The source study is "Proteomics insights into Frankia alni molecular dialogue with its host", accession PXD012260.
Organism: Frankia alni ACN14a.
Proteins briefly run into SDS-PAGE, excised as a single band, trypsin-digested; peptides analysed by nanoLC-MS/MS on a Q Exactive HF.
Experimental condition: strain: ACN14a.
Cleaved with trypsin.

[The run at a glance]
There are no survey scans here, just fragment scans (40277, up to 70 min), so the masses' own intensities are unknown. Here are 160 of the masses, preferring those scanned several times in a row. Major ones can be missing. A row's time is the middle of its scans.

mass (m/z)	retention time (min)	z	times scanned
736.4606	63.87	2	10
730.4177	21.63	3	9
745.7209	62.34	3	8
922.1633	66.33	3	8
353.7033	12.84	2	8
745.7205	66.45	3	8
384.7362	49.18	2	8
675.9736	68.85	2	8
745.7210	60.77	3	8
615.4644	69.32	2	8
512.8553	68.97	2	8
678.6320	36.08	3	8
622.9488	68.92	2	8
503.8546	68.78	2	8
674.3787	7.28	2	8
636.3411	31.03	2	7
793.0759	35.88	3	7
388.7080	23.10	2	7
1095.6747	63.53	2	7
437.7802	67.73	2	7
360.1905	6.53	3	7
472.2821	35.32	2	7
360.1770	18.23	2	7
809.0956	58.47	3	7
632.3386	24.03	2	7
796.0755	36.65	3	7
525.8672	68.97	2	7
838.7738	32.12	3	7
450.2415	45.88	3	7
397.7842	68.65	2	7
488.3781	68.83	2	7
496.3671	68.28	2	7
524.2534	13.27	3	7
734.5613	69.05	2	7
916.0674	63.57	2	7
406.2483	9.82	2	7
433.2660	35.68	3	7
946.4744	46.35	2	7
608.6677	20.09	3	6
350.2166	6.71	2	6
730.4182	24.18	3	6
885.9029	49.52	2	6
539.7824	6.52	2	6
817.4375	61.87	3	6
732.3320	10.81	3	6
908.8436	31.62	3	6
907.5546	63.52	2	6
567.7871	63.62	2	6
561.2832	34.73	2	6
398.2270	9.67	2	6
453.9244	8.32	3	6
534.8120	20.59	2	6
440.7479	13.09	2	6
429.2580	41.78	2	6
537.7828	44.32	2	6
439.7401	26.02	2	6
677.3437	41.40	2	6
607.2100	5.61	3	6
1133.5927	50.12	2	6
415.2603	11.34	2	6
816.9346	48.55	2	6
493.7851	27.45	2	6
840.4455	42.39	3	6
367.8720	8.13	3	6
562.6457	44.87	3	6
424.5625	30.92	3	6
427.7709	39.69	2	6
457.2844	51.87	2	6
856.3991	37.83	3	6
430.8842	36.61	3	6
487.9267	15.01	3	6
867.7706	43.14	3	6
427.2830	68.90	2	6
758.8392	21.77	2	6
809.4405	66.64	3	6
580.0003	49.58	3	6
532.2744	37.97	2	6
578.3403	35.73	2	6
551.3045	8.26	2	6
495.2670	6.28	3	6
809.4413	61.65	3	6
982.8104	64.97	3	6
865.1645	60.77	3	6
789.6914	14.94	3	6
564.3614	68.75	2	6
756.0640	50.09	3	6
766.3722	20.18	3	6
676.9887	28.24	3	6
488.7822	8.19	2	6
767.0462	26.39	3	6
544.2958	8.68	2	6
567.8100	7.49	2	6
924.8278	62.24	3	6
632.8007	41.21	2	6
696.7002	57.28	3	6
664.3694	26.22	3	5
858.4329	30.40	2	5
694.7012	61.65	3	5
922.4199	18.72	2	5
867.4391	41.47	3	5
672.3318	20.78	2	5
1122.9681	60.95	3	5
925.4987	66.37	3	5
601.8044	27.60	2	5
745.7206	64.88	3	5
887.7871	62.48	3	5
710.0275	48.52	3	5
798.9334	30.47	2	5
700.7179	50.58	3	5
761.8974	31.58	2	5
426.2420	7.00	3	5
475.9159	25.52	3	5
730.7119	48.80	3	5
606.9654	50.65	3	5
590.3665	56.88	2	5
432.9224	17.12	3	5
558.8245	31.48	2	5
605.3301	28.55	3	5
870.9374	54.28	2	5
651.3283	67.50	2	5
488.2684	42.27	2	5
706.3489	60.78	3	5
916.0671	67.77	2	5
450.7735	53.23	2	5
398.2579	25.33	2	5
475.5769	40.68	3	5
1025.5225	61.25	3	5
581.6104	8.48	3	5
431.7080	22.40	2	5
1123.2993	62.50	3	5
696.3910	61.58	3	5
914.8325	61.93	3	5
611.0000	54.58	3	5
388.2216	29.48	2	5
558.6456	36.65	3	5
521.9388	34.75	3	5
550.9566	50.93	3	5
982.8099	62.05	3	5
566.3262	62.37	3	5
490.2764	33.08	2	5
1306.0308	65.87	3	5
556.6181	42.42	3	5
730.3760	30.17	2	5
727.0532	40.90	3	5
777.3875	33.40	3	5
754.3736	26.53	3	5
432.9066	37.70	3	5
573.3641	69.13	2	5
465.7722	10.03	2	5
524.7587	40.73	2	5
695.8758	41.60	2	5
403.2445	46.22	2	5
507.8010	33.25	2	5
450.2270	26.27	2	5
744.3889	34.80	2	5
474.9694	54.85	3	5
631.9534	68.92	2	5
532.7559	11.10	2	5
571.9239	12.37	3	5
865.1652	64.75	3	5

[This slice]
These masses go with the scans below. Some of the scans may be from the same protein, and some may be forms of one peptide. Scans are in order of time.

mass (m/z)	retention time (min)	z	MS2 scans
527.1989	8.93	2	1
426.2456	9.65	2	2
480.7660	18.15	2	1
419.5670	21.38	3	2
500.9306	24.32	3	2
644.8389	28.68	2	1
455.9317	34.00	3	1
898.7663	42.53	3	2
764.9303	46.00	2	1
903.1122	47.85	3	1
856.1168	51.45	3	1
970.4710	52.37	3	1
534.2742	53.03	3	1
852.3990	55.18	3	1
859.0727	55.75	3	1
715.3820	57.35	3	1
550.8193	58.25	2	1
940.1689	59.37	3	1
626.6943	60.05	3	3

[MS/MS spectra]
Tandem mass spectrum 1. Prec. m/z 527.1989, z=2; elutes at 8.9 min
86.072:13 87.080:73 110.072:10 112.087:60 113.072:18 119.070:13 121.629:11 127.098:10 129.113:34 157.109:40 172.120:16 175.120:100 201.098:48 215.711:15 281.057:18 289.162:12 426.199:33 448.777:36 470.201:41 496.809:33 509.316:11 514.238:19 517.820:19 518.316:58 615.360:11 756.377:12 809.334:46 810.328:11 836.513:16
Peak identities: no ion series assigned
Ranked matches: unassigned

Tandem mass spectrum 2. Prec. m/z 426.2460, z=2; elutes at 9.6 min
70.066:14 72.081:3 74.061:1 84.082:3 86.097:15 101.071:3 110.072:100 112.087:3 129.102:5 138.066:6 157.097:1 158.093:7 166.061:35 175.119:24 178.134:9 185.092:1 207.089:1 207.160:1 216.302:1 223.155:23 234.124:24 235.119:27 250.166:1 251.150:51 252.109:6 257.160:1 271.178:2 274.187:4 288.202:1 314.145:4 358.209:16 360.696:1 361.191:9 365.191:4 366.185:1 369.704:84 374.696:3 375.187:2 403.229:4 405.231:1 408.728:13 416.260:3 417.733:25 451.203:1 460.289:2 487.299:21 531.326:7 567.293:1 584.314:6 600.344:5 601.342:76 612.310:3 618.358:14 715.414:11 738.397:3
Peak identities: 175.119 [y1]; 288.202 [y2]; 416.260 [y3]; 487.299 [y4]; 601.342 [y5]; 738.397 [y6]; 369.704 [y6^2+]; 251.150 [b2]; 365.191 [b3]; 158.093 [y1-NH3]; 271.178 [y2-NH3]; 584.314 [y5-NH3]; 361.191 [y6-NH3^2+]; 223.155 [a2]; 417.733 [parent-NH3^2+]; 252.109 [internal HN]; 314.145 [internal NAQ]; 451.203 [internal HNAQ]; 86.097 [imm L/I]; 101.071 [imm Q]; 110.072 [imm H]; 112.087 [imm R-NH3]
Ranked matches:
- LHNAQLR, probability 0.99
Source protein: Neutral metalloproteinase (FRAAL4610, Q0RGY3)

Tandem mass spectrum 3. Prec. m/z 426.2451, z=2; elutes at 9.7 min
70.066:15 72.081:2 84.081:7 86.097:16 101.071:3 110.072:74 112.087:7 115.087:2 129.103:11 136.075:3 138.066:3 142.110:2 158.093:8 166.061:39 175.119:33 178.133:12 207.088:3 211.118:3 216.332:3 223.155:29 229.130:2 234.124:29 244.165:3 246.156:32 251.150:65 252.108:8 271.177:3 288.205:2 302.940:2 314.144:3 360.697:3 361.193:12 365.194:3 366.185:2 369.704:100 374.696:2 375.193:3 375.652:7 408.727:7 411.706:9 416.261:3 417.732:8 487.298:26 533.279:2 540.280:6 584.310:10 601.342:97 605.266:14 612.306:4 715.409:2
Same precursor as scan 2 and at about the same time. The peaks in common include that scan's b2, b3, y1, y2, y3, y4, y5 and y6^2+.
Peak identities: 175.119 [y1]; 288.205 [y2]; 416.261 [y3]; 487.298 [y4]; 601.342 [y5]; 369.704 [y6^2+]; 251.150 [b2]; 365.194 [b3]; 158.093 [y1-NH3]; 271.177 [y2-NH3]; 584.310 [y5-NH3]; 361.193 [y6-NH3^2+]; 223.155 [a2]; 417.732 [parent-NH3^2+]; 252.108 [internal HN]; 314.144 [internal NAQ]; 86.097 [imm L/I]; 101.071 [imm Q]; 110.072 [imm H]; 112.087 [imm R-NH3]
Ranked matches:
- LHNAQLR, probability 0.99
Source protein: Neutral metalloproteinase (FRAAL4610, Q0RGY3)

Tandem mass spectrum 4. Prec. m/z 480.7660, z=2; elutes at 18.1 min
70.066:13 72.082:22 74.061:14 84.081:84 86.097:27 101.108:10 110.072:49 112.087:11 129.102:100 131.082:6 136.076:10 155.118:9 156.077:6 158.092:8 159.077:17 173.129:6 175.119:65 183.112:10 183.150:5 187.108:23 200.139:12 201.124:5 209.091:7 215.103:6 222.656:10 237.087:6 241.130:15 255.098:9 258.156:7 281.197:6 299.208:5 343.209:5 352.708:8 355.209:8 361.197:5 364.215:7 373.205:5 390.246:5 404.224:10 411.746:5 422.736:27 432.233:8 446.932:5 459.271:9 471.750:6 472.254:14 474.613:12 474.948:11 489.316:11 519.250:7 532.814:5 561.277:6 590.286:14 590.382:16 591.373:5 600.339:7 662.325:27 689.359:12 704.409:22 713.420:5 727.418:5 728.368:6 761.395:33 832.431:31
Peak identities: 175.119 [y1]; 361.197 [y2]; 432.233 [y3]; 561.277 [y4]; 662.325 [y5]; 761.395 [y6]; 832.431 [y7]; 200.139 [b2]; 299.208 [b3]; 600.339 [b6]; 158.092 [y1-NH3]; 183.112 [b2-NH3]; 281.197 [b3-H2O]; 101.108 [a1]; 472.254 [parent-NH3^2+]; 72.082 [imm V]; 74.061 [imm T]; 84.081 [imm K-NH3]; 112.087 [imm R-NH3]
Ranked matches:
- KAVTEAWR, probability 0.99
Source protein: Neutral metalloproteinase (FRAAL4610, Q0RGY3)

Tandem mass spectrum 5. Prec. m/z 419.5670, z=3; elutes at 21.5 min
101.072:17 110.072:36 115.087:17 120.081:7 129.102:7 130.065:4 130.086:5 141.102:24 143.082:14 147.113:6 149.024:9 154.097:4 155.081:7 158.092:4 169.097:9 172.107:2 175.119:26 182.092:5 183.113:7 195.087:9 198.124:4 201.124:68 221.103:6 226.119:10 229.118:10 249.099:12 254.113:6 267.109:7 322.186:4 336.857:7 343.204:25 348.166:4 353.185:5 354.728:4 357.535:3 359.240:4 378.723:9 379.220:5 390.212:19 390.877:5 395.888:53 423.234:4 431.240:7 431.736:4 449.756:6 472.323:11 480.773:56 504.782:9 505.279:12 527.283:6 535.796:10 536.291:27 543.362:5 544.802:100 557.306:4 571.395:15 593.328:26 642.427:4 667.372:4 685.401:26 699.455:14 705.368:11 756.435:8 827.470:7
Peak identities: 175.119 [y1]; 322.186 [y2]; 423.234 [y3]; 705.368 [y6]; 353.185 [y6^2+]; 431.240 [y7^2+]; 480.773 [y8^2+]; 544.802 [y9^2+]; 593.328 [y10^2+]; 395.888 [y10^3+]; 169.097 [b2]; 158.092 [y1-NH3]; 535.796 [y9-H2O^2+]; 536.291 [y9-NH3^2+]; 141.102 [a2]; 101.072 [imm Q]; 120.081 [imm F]
Ranked matches:
- APQVRPNATFR, probability 0.99
Source protein: Neutral metalloproteinase (FRAAL4610, Q0RGY3)

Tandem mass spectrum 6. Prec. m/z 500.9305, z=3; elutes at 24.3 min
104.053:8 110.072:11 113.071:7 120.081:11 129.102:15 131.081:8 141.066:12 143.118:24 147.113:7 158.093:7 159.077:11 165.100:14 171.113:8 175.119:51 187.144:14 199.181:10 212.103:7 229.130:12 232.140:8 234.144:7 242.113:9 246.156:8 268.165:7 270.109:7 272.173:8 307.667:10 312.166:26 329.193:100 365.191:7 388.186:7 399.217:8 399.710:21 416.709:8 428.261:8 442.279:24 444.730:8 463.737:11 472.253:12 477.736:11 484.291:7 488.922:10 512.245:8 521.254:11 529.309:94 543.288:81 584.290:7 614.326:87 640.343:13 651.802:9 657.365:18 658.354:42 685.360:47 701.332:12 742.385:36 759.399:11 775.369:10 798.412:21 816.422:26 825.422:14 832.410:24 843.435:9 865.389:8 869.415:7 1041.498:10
Peak identities: 175.119 [y1]; 232.140 [y2]; 329.193 [y3]; 165.100 [y3^2+]; 442.279 [y4]; 529.309 [y5]; 658.354 [y6]; 759.399 [y7]; 816.422 [y8]; 428.261 [b4]; 543.288 [b5]; 614.326 [b6]; 307.667 [b6^2+]; 685.360 [b7]; 742.385 [b8]; 843.435 [b9]; 158.093 [y1-NH3]; 312.166 [y3-NH3]; 640.343 [y6-H2O]; 798.412 [y8-H2O]; 399.710 [y8-H2O^2+]; 825.422 [b9-H2O]; 477.736 [b10-H2O^2+]; 1041.498 [b11-H2O]; 521.254 [b11-H2O^2+]; 657.365 [a7]; 131.081 [internal GT-CO]; 141.066 [internal GT-H2O]; 143.118 [internal VA-CO]; 159.077 [internal GT]; 171.113 [internal VA]; 268.165 [internal LPG]
Ranked matches:
- RTVADAAGTESLPGR, probability 0.99
Source protein: Neutral metalloproteinase (FRAAL4610, Q0RGY3)

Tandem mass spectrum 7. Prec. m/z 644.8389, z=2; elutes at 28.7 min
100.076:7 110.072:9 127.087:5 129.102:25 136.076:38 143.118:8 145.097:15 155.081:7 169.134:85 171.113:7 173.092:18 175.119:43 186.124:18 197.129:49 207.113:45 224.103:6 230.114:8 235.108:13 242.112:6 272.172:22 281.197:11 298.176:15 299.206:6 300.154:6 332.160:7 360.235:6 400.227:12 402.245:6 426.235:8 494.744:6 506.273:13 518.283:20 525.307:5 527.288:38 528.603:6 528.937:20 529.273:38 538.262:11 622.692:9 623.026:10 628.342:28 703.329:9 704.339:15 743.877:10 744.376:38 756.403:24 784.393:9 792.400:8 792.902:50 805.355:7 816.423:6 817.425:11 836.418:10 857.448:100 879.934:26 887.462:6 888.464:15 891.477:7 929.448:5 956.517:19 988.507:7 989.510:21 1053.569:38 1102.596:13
Peak identities: 175.119 [y1]; 272.172 [y2]; 400.227 [y3]; 529.273 [y4]; 628.342 [y5]; 756.403 [y6]; 857.448 [y7]; 956.517 [y8]; 1053.569 [y9]; 527.288 [y9^2+]; 235.108 [b2]; 332.160 [b3]; 518.283 [y9-H2O^2+]; 207.113 [a2]; 169.134 [internal PV-CO]; 197.129 [internal PV]; 230.114 [internal TQ]; 298.176 [internal PVT]; 426.235 [internal PVTQ]; 525.307 [internal PVTQV]; 136.076 [imm Y]
Ranked matches:
- AYPVTQVEQPR picked at isotope +1, probability 0.99
Source protein: Protease HtpX homolog (htpX, Q0RRU7)

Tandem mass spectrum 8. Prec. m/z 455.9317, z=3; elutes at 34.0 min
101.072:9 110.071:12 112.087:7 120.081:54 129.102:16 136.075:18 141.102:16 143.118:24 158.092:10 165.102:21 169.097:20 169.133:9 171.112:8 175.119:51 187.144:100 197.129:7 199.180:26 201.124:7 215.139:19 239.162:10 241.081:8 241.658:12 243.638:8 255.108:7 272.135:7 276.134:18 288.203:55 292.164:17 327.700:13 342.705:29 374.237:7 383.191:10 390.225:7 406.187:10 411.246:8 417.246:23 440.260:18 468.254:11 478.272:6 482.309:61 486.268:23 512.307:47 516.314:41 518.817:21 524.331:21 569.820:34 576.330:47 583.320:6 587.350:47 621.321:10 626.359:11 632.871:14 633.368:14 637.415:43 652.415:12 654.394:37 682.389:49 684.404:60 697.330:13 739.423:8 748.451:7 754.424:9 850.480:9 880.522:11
Peak identities: 175.119 [y1]; 288.203 [y2]; 417.246 [y3]; 516.314 [y4]; 587.350 [y5]; 684.404 [y6]; 342.705 [y6^2+]; 880.522 [y8]; 518.817 [y9^2+]; 576.330 [y10^2+]; 632.871 [y11^2+]; 215.139 [b2]; 486.268 [b4]; 243.638 [b4^2+]; 583.320 [b5]; 292.164 [b5^2+]; 682.389 [b6]; 390.225 [b7^2+]; 850.480 [b8]; 158.092 [y1-NH3]; 197.129 [b2-H2O]; 468.254 [b4-H2O]; 187.144 [a2]; 654.394 [a6]; 141.102 [internal PA-CO]; 143.118 [internal AV-CO]; 169.097 [internal PA]; 171.112 [internal AV]; 272.135 [internal DR]; 112.087 [imm R-NH3]; 633.368 [y11^2+ iso1]
Ranked matches:
- TLDRPVPAVEIR, probability 0.99
Source protein: 3-oxoacyl-[acyl-carrier-protein] synthase (FRAAL4649, Q0RGU5)

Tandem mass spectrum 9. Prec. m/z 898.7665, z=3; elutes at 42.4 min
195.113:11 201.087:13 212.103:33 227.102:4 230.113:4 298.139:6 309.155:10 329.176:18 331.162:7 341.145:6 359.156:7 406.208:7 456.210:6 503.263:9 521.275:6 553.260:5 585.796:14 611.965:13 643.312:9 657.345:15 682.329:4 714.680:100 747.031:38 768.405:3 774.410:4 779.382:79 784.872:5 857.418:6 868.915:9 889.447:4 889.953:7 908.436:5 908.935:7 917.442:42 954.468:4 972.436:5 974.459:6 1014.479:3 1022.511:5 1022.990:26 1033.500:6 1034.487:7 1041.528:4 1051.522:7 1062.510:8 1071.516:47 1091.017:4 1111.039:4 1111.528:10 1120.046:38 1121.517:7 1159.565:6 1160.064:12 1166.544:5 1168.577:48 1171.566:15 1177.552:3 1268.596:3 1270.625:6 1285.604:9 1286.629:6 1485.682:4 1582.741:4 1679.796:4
Peak identities: 657.345 [y4]; 329.176 [y4^2+]; 521.275 [y8^2+]; 585.796 [y9^2+]; 1285.604 [y10]; 643.312 [y10^2+]; 784.872 [y13^2+]; 868.915 [y15^2+]; 917.442 [y16^2+]; 974.459 [y17^2+]; 1022.990 [y18^2+]; 1071.516 [y19^2+]; 1120.046 [y20^2+]; 1168.577 [y21^2+]; 1268.596 [y23^2+]; 230.113 [b3]; 359.156 [b4]; 456.210 [b5]; 553.260 [b6]; 908.436 [y16-H2O^2+]; 908.935 [y16-NH3^2+]; 1014.479 [y18-NH3^2+]; 1062.510 [y19-H2O^2+]; 1111.039 [y20-H2O^2+]; 1111.528 [y20-NH3^2+]; 1159.565 [y21-H2O^2+]; 1160.064 [y21-NH3^2+]; 212.103 [b3-H2O]; 341.145 [b4-H2O]; 331.162 [a4]; 195.113 [internal PP]; 201.087 [internal AE]; 227.102 [internal EP]; 298.139 [internal AEP]; 309.155 [internal PPN]; 406.208 [internal PPPN]; 503.263 [internal PPPPN]
Ranked matches:
- GTAEPPPPNPPAPADDEGLVDYYRR, probability 0.99
Source protein: Mycothiol-dependent maleylpyruvate isomerase metal-binding domain-containing protein (FRAAL6196, Q0RCK5)

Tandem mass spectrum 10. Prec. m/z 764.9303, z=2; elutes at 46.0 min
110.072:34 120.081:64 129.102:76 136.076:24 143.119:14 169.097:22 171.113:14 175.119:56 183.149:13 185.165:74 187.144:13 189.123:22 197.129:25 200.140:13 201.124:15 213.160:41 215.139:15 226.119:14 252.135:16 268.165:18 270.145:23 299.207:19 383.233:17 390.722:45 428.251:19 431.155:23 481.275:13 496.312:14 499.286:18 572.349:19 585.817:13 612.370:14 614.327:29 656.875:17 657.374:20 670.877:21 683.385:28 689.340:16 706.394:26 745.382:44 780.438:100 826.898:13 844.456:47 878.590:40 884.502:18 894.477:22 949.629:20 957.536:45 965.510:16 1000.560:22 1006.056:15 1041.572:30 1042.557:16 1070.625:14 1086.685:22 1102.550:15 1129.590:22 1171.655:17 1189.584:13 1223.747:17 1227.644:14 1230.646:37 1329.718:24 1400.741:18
Relative to scan 4, this peptide measures about 568.33 Da heavier. The peaks in common include that scan's b2 and b3. Shifted by that mass: scan 4's y3 to 1000.560 (y9 here), y4 to 1129.590 (y10 here), y5 to 1230.646 (y11 here), y6 to 1329.718 (y12 here), y7 to 1400.741 (y13 here).
Peak identities: 189.123 [y2]; 1000.560 [y9]; 1129.590 [y10]; 1230.646 [y11]; 1329.718 [y12]; 1400.741 [y13]; 200.140 [b2]; 299.207 [b3]; 585.817 [b10^2+]; 1227.644 [b11]; 614.327 [b11^2+]; 670.877 [b12^2+]; 706.394 [b13^2+]; 171.113 [y2-H2O]; 383.233 [b4-NH3]
Ranked matches:
- KAVTEAWREVGIAV, probability 0.99
Source protein: Neutral metalloproteinase (FRAAL4610, Q0RGY3)

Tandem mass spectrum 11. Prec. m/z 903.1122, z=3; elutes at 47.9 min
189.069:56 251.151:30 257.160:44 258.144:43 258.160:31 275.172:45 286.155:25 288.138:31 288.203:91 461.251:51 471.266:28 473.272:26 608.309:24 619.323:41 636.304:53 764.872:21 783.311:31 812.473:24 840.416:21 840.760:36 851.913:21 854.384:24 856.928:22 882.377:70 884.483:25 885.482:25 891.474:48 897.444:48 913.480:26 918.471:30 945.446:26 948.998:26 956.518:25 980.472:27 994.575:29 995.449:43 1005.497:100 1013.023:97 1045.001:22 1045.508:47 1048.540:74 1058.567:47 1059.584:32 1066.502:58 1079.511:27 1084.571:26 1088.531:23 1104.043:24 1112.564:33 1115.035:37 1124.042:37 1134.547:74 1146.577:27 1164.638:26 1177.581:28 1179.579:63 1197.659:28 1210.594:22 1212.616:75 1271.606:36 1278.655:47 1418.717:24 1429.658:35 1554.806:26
Peak identities: 275.172 [y2]; 461.251 [y3]; 619.323 [y5]; 918.471 [y8]; 1005.497 [y9]; 1134.547 [y10]; 1271.606 [y11]; 636.304 [y11^2+]; 1429.658 [y13]; 764.872 [y14^2+]; 856.928 [y16^2+]; 913.480 [y17^2+]; 1210.594 [y22^2+]; 189.069 [b2]; 288.138 [b3]; 783.311 [b7]; 882.377 [b8]; 995.449 [b9]; 1066.502 [b10]; 1179.579 [b11]; 1278.655 [b12]; 851.913 [b16^2+]; 980.472 [b19^2+]; 1045.001 [b20^2+]; 1088.531 [b21^2+]; 1124.042 [b22^2+]; 257.160 [y2-H2O]; 258.144 [y2-NH3]; 1418.717 [b14-H2O]; 1079.511 [b21-H2O^2+]; 1115.035 [b22-H2O^2+]; 854.384 [a8]; 897.444 [parent-NH3^3+]; 1045.508 [b20^2+ iso1]
Ranked matches:
- GMVENDHVIALVGTHESGLESAWQK, probability 0.99
Source protein: Branched-chain amino acid transport system substrate-binding protein (FRAAL3365, Q0RKE9)

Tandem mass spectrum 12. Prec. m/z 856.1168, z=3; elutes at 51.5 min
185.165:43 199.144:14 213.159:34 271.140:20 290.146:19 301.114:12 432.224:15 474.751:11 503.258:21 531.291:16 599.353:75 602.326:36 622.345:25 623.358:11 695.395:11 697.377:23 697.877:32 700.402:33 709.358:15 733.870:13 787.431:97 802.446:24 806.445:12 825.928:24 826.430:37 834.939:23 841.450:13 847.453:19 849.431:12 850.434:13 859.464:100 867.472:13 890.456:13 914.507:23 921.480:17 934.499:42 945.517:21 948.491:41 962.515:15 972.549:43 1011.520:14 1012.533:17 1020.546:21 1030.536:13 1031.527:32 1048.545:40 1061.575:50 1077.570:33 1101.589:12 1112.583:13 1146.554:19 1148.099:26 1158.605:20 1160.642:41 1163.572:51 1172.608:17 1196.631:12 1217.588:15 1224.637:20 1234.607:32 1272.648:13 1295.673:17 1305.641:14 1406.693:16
Peak identities: 290.146 [y2]; 599.353 [y5]; 700.402 [y6]; 787.431 [y7]; 934.499 [y8]; 1048.545 [y9]; 1163.572 [y10]; 1234.607 [y11]; 1305.641 [y12]; 1406.693 [y13]; 213.159 [b2]; 709.358 [b7]; 948.491 [b10]; 474.751 [b10^2+]; 1061.575 [b11]; 531.291 [b11^2+]; 1160.642 [b12]; 890.456 [b18^2+]; 1030.536 [y9-H2O]; 1031.527 [y9-NH3]; 1146.554 [y10-NH3]; 1217.588 [y11-NH3]; 622.345 [b13-H2O^2+]; 185.165 [a2]; 850.434 [parent-NH3^3+]; 301.114 [internal ADN]
Ranked matches:
- LVANSSHPAALVTAADNFSTPLVDR, probability 0.99
Source protein: 3-oxoacyl-[acyl-carrier-protein] synthase (FRAAL4649, Q0RGU5)

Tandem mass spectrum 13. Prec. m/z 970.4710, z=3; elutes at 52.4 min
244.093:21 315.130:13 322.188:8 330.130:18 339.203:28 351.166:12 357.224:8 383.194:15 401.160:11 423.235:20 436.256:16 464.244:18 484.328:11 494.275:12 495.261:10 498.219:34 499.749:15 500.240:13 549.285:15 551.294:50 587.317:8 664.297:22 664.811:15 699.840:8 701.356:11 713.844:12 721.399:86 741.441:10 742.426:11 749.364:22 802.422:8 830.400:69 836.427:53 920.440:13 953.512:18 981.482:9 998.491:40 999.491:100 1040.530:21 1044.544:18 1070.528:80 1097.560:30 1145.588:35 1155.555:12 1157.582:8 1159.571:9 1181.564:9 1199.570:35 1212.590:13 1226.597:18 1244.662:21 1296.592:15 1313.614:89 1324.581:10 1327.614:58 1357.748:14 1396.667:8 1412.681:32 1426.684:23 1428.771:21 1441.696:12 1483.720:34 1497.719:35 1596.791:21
Peak identities: 322.188 [y2]; 423.235 [y3]; 494.275 [y4]; 551.294 [y5]; 721.399 [y7]; 836.427 [y8]; 999.491 [y9]; 1070.528 [y10]; 1199.570 [y11]; 1313.614 [y12]; 1412.681 [y13]; 1483.720 [y14]; 357.224 [b3]; 587.317 [b5]; 701.356 [b6]; 830.400 [b7]; 998.491 [b9]; 499.749 [b9^2+]; 1097.560 [b10]; 549.285 [b10^2+]; 1212.590 [b11]; 1327.614 [b12]; 1426.684 [b13]; 713.844 [b13^2+]; 1497.719 [b14]; 749.364 [b14^2+]; 1596.791 [b15]; 920.440 [b17^2+]; 1181.564 [y11-H2O]; 1296.592 [y12-NH3]; 244.093 [internal EN]; 315.130 [internal NEA]; 330.130 [internal VDD]; 383.194 [internal PAVD]; 498.219 [internal PAVDD]
Ranked matches:
- TVRTENEPAVDDVAVNEAYDGLGATFR, probability 0.99
Source protein: Neutral metalloproteinase (FRAAL4610, Q0RGY3)

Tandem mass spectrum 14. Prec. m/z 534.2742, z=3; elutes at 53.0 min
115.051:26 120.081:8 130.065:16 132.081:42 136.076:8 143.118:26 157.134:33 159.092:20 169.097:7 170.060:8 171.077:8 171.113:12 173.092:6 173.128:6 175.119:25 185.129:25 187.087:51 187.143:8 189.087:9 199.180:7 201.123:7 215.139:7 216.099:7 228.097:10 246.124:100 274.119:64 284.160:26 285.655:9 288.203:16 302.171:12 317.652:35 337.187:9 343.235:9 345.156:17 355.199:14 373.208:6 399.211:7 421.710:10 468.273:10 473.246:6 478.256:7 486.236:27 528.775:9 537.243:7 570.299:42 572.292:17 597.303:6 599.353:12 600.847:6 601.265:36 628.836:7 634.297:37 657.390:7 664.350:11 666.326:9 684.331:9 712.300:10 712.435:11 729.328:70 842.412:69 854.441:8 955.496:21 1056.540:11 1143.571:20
Peak identities: 175.119 [y1]; 399.211 [y3]; 601.265 [y5]; 729.328 [y6]; 842.412 [y7]; 421.710 [y7^2+]; 955.496 [y8]; 478.256 [y8^2+]; 1056.540 [y9]; 528.775 [y9^2+]; 1143.571 [y10]; 572.292 [y10^2+]; 628.836 [y11^2+]; 664.350 [y12^2+]; 274.119 [b2]; 345.156 [b3]; 712.300 [y6-NH3]; 246.124 [a2]; 157.134 [internal AL-CO]; 171.077 [internal ST-H2O]; 173.128 [internal LS-CO]; 185.129 [internal AL]; 187.143 [internal TL-CO]; 189.087 [internal ST]; 201.123 [internal LS]; 215.139 [internal TL]; 284.160 [internal LST-H2O]; 302.171 [internal LST]; 373.208 [internal ALST]; 159.092 [imm W]
Ranked matches:
- SWALSTLLQDSSHR, probability 0.99
Source protein: Neutral metalloproteinase (FRAAL4610, Q0RGY3)

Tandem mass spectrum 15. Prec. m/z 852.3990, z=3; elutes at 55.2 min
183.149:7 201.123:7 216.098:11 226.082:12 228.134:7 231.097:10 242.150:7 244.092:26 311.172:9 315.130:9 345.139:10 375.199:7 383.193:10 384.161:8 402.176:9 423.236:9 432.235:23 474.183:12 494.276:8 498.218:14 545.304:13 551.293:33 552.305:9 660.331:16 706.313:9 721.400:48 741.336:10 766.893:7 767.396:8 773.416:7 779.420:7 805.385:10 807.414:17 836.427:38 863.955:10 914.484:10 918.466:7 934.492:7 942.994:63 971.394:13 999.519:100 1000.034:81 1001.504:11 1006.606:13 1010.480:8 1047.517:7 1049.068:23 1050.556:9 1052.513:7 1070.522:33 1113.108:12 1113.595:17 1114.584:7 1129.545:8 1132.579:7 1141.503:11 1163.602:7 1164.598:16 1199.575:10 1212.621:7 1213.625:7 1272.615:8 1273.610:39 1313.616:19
Peak identities: 423.236 [y3]; 494.276 [y4]; 551.293 [y5]; 721.400 [y7]; 836.427 [y8]; 1070.522 [y10]; 1199.575 [y11]; 1313.616 [y12]; 231.097 [b2]; 345.139 [b3]; 474.183 [b4]; 741.336 [b7]; 971.394 [b9]; 1141.503 [b11]; 1052.513 [y10-H2O]; 228.134 [internal GLG]; 242.150 [internal LGA]; 315.130 [internal NEA]; 383.193 [internal PAVD]; 498.218 [internal PAVDD]
Ranked matches:
- TENEPAVDDVAVNEAYDGLGATFR picked at isotope +2, probability 0.99
Source protein: Neutral metalloproteinase (FRAAL4610, Q0RGY3)

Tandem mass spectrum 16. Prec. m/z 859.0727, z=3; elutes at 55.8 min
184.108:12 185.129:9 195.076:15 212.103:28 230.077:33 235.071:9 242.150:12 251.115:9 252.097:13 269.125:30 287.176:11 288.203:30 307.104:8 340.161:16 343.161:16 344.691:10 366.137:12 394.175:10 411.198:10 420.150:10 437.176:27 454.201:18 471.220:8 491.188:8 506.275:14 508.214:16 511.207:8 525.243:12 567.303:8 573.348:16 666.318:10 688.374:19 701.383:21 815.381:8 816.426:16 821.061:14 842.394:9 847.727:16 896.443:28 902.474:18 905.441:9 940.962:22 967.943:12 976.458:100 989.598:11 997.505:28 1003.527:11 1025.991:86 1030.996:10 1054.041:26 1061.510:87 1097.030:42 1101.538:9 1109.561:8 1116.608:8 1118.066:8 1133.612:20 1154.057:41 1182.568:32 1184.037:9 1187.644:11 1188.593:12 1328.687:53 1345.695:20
Peak identities: 288.203 [y2]; 573.348 [y4]; 287.176 [y4^2+]; 688.374 [y5]; 344.691 [y5^2+]; 701.383 [y12^2+]; 816.426 [y14^2+]; 896.443 [y15^2+]; 976.458 [y16^2+]; 1025.991 [y17^2+]; 1061.510 [y18^2+]; 1097.030 [y19^2+]; 1154.057 [y20^2+]; 1182.568 [y21^2+]; 821.061 [y22^3+]; 212.103 [b2]; 269.125 [b3]; 454.201 [b5]; 525.243 [b6]; 1101.538 [y9-NH3]; 967.943 [y16-NH3^2+]; 195.076 [b2-NH3]; 251.115 [b3-H2O]; 252.097 [b3-NH3]; 366.137 [b4-NH3]; 437.176 [b5-NH3]; 508.214 [b6-NH3]; 184.108 [a2]; 185.129 [internal LA]; 242.150 [internal AAV]; 340.161 [internal PGNA]; 411.198 [internal PGNAA]
Ranked matches:
- NPGNAAVC[+57.0215]C[+57.0215]TEGILALMDDRELR, probability 0.99
Source protein: Protease HtpX homolog (htpX, Q0RRU7)
Likely also present: DNLQIIAEASGHPDITPALDSFPR, 3+, precursor 859.77. Ions: 230.077 [b2]; 343.161 [b3]; 471.220 [b4]; 506.275 [y4]; 902.474 [y8]; 1003.527 [y9]; 1116.608 [y10]; 1328.687 [y12]

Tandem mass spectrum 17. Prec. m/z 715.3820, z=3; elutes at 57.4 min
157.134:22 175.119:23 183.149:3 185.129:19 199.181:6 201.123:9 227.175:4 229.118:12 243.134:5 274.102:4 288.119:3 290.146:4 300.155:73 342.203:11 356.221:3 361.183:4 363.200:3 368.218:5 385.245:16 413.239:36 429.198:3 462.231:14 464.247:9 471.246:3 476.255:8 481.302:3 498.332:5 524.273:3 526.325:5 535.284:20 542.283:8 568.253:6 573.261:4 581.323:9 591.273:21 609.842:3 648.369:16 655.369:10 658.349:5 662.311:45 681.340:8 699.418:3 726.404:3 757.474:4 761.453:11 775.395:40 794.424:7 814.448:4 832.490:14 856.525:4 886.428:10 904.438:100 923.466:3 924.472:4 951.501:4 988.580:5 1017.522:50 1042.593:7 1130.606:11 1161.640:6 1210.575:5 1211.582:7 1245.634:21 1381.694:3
Peak identities: 175.119 [y1]; 363.200 [y3]; 464.247 [y4]; 535.284 [y5]; 648.369 [y6]; 761.453 [y7]; 832.490 [y8]; 988.580 [y10]; 609.842 [y12^2+]; 568.253 [b5]; 681.340 [b6]; 794.424 [b7]; 923.466 [b8]; 1210.575 [b11]; 814.448 [y16-NH3^2+]; 924.472 [b8 iso1]; 1211.582 [b11 iso1]
Ranked matches:
- MDHLALIETEGVALLATTSR picked at isotope +3, probability 0.99
Source protein: Mycothiol-dependent maleylpyruvate isomerase metal-binding domain-containing protein (FRAAL6196, Q0RCK5)

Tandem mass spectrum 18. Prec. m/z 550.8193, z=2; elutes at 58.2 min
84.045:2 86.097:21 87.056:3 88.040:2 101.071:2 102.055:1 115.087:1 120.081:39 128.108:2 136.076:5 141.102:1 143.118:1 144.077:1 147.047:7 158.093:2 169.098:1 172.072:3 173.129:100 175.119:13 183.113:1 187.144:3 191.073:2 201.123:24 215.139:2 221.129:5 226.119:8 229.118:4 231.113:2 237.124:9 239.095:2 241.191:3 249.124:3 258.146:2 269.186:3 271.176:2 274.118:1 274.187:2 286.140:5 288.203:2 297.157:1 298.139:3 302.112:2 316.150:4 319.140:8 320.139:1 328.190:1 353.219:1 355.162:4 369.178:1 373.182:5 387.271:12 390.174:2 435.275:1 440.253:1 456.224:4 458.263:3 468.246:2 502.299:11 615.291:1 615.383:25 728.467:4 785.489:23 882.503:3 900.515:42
Peak identities: 175.119 [y1]; 288.203 [y2]; 387.271 [y3]; 502.299 [y4]; 615.383 [y5]; 728.467 [y6]; 785.489 [y7]; 900.515 [y8]; 201.123 [b2]; 316.150 [b3]; 158.093 [y1-NH3]; 271.176 [y2-NH3]; 882.503 [y8-H2O]; 183.113 [b2-H2O]; 298.139 [b3-H2O]; 355.162 [b4-H2O]; 468.246 [b5-H2O]; 173.129 [a2]; 229.118 [internal LD]; 286.140 [internal LDG]; 328.190 [internal LDV]; 86.097 [imm L/I]; 88.040 [imm D]
Ranked matches:
- SLDGLLDVLR, probability 0.99
Source protein: Mycothiol-dependent maleylpyruvate isomerase metal-binding domain-containing protein (FRAAL6196, Q0RCK5)

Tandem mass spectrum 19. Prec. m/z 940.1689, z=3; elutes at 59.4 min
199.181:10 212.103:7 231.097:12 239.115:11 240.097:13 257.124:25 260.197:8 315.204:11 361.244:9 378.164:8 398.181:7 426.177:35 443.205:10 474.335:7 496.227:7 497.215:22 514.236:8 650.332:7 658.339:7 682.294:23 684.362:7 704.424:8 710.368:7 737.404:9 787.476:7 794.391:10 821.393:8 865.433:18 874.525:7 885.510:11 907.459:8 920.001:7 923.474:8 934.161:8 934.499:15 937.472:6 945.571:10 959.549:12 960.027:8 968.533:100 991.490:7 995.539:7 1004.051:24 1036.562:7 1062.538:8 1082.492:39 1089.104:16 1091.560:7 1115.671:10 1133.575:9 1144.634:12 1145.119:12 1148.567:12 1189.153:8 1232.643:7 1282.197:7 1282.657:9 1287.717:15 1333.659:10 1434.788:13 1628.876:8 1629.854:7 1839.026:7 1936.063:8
Peak identities: 260.197 [y2]; 361.244 [y3]; 474.335 [y4]; 704.424 [y6]; 874.525 [y8]; 945.571 [y9]; 1115.671 [y11]; 1287.717 [y13]; 1434.788 [y14]; 1628.876 [y16]; 1839.026 [y18]; 920.001 [y18^2+]; 1936.063 [y19]; 968.533 [y19^2+]; 1004.051 [y20^2+]; 1089.104 [y22^2+]; 257.124 [b2]; 443.205 [b3]; 514.236 [b4]; 937.472 [b18^2+]; 960.027 [y19-NH3^2+]; 995.539 [y20-NH3^2+]; 1144.634 [y23-NH3^2+]; 239.115 [b2-H2O]; 240.097 [b2-NH3]; 426.177 [b3-NH3]; 496.227 [b4-H2O]; 497.215 [b4-NH3]; 682.294 [b6-NH3]; 794.391 [b7-H2O]; 865.433 [b8-H2O]; 934.161 [parent-H2O^3+]; 934.499 [parent-NH3^3+]; 231.097 [internal TE]
Ranked matches:
- QQWAQGIAPPIGHFGDAVAAVTELTLK, probability 0.99
Source protein: 3-oxoacyl-[acyl-carrier-protein] synthase (FRAAL4649, Q0RGU5)

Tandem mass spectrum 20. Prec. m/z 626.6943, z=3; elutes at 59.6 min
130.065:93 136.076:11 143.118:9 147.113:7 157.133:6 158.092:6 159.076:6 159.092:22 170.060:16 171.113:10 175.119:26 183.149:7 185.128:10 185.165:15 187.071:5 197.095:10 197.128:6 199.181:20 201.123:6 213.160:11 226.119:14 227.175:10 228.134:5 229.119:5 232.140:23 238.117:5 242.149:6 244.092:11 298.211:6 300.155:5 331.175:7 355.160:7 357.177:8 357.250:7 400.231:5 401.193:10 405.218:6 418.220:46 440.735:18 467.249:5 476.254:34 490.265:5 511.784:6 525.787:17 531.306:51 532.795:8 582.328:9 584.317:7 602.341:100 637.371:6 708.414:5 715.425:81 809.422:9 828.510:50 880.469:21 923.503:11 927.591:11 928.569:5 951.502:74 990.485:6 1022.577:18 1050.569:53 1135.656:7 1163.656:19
Peak identities: 175.119 [y1]; 232.140 [y2]; 418.220 [y3]; 531.306 [y4]; 602.341 [y5]; 715.425 [y6]; 828.510 [y7]; 244.092 [b3]; 584.317 [b6]; 809.422 [b9]; 405.218 [b9^2+]; 880.469 [b10]; 440.735 [b10^2+]; 951.502 [b11]; 476.254 [b11^2+]; 1050.569 [b12]; 525.787 [b12^2+]; 1163.656 [b13]; 582.328 [b13^2+]; 158.092 [y1-NH3]; 401.193 [y3-NH3]; 467.249 [b11-H2O^2+]; 923.503 [a11]; 1022.577 [a12]; 1135.656 [a13]; 143.118 [internal AV-CO]; 157.133 [internal AL-CO]; 159.076 [internal DA-CO]; 171.113 [internal AV]; 185.128 [internal AL]; 185.165 [internal VL-CO]; 187.071 [internal DA]; 199.181 [internal LL-CO]; 213.160 [internal VL]; 226.119 [internal GPA]; 227.175 [internal LL]; 242.149 [internal AAV]; 298.211 [internal LLA]; 159.092 [imm W]
Ranked matches:
- GDAALRGPAAAVLLALWGR, probability 0.99
Source protein: Mycothiol-dependent maleylpyruvate isomerase metal-binding domain-containing protein (FRAAL6196, Q0RCK5)

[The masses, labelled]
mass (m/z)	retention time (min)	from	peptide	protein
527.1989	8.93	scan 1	unknown	-
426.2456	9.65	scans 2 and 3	LHNAQLR	Neutral metalloproteinase (Q0RGY3)
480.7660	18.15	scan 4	KAVTEAWR	Neutral metalloproteinase (Q0RGY3)
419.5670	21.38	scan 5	APQVRPNATFR	Neutral metalloproteinase (Q0RGY3)
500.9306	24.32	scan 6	RTVADAAGTESLPGR	Neutral metalloproteinase (Q0RGY3)
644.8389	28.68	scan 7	AYPVTQVEQPR picked at isotope +1	htpX
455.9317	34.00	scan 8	TLDRPVPAVEIR	3-oxoacyl-[acyl-carrier-protein] synthase (Q0RGU5)
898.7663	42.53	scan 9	GTAEPPPPNPPAPADDEGLVDYYRR	Mycothiol-dependent maleylpyruvate isomerase metal-binding domain-containing protein (Q0RCK5)
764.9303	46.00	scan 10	KAVTEAWREVGIAV	Neutral metalloproteinase (Q0RGY3)
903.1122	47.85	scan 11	GMVENDHVIALVGTHESGLESAWQK	Branched-chain amino acid transport system substrate-binding protein (Q0RKE9)
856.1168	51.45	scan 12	LVANSSHPAALVTAADNFSTPLVDR	3-oxoacyl-[acyl-carrier-protein] synthase (Q0RGU5)
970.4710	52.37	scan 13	TVRTENEPAVDDVAVNEAYDGLGATFR	Neutral metalloproteinase (Q0RGY3)
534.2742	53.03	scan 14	SWALSTLLQDSSHR	Neutral metalloproteinase (Q0RGY3)
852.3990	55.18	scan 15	TENEPAVDDVAVNEAYDGLGATFR picked at isotope +2	Neutral metalloproteinase (Q0RGY3)
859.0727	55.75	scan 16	NPGNAAVC[+57.0215]C[+57.0215]TEGILALMDDRELR	htpX
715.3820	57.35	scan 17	MDHLALIETEGVALLATTSR picked at isotope +3	Mycothiol-dependent maleylpyruvate isomerase metal-binding domain-containing protein (Q0RCK5)
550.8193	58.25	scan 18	SLDGLLDVLR	Mycothiol-dependent maleylpyruvate isomerase metal-binding domain-containing protein (Q0RCK5)
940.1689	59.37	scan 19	QQWAQGIAPPIGHFGDAVAAVTELTLK	3-oxoacyl-[acyl-carrier-protein] synthase (Q0RGU5)
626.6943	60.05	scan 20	GDAALRGPAAAVLLALWGR	Mycothiol-dependent maleylpyruvate isomerase metal-binding domain-containing protein (Q0RCK5)

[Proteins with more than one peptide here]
- Scans 2, 3, 4, 5, 6, 10, 13, 14 and 15: 8 peptides of Neutral metalloproteinase (FRAAL4610, Q0RGY3). These scans cover residues 45-58, 62-68, 87-128, 325-335 and 355-368 of its 368 residues.
- Scans 7 and 16: 2 peptides of Protease HtpX homolog (htpX, Q0RRU7). These scans cover residues 62-72 and 107-129 of its 290 residues.
- Scans 8, 12 and 19: 3 peptides of 3-oxoacyl-[acyl-carrier-protein] synthase (FRAAL4649, Q0RGU5). These scans cover residues 99-110, 127-151 and 221-247 of its 347 residues.
- Scans 9, 17, 18 and 20: 4 peptides of Mycothiol-dependent maleylpyruvate isomerase metal-binding domain-containing protein (FRAAL6196, Q0RCK5). These scans cover residues 1-20, 55-89 and 199-217 of its 241 residues.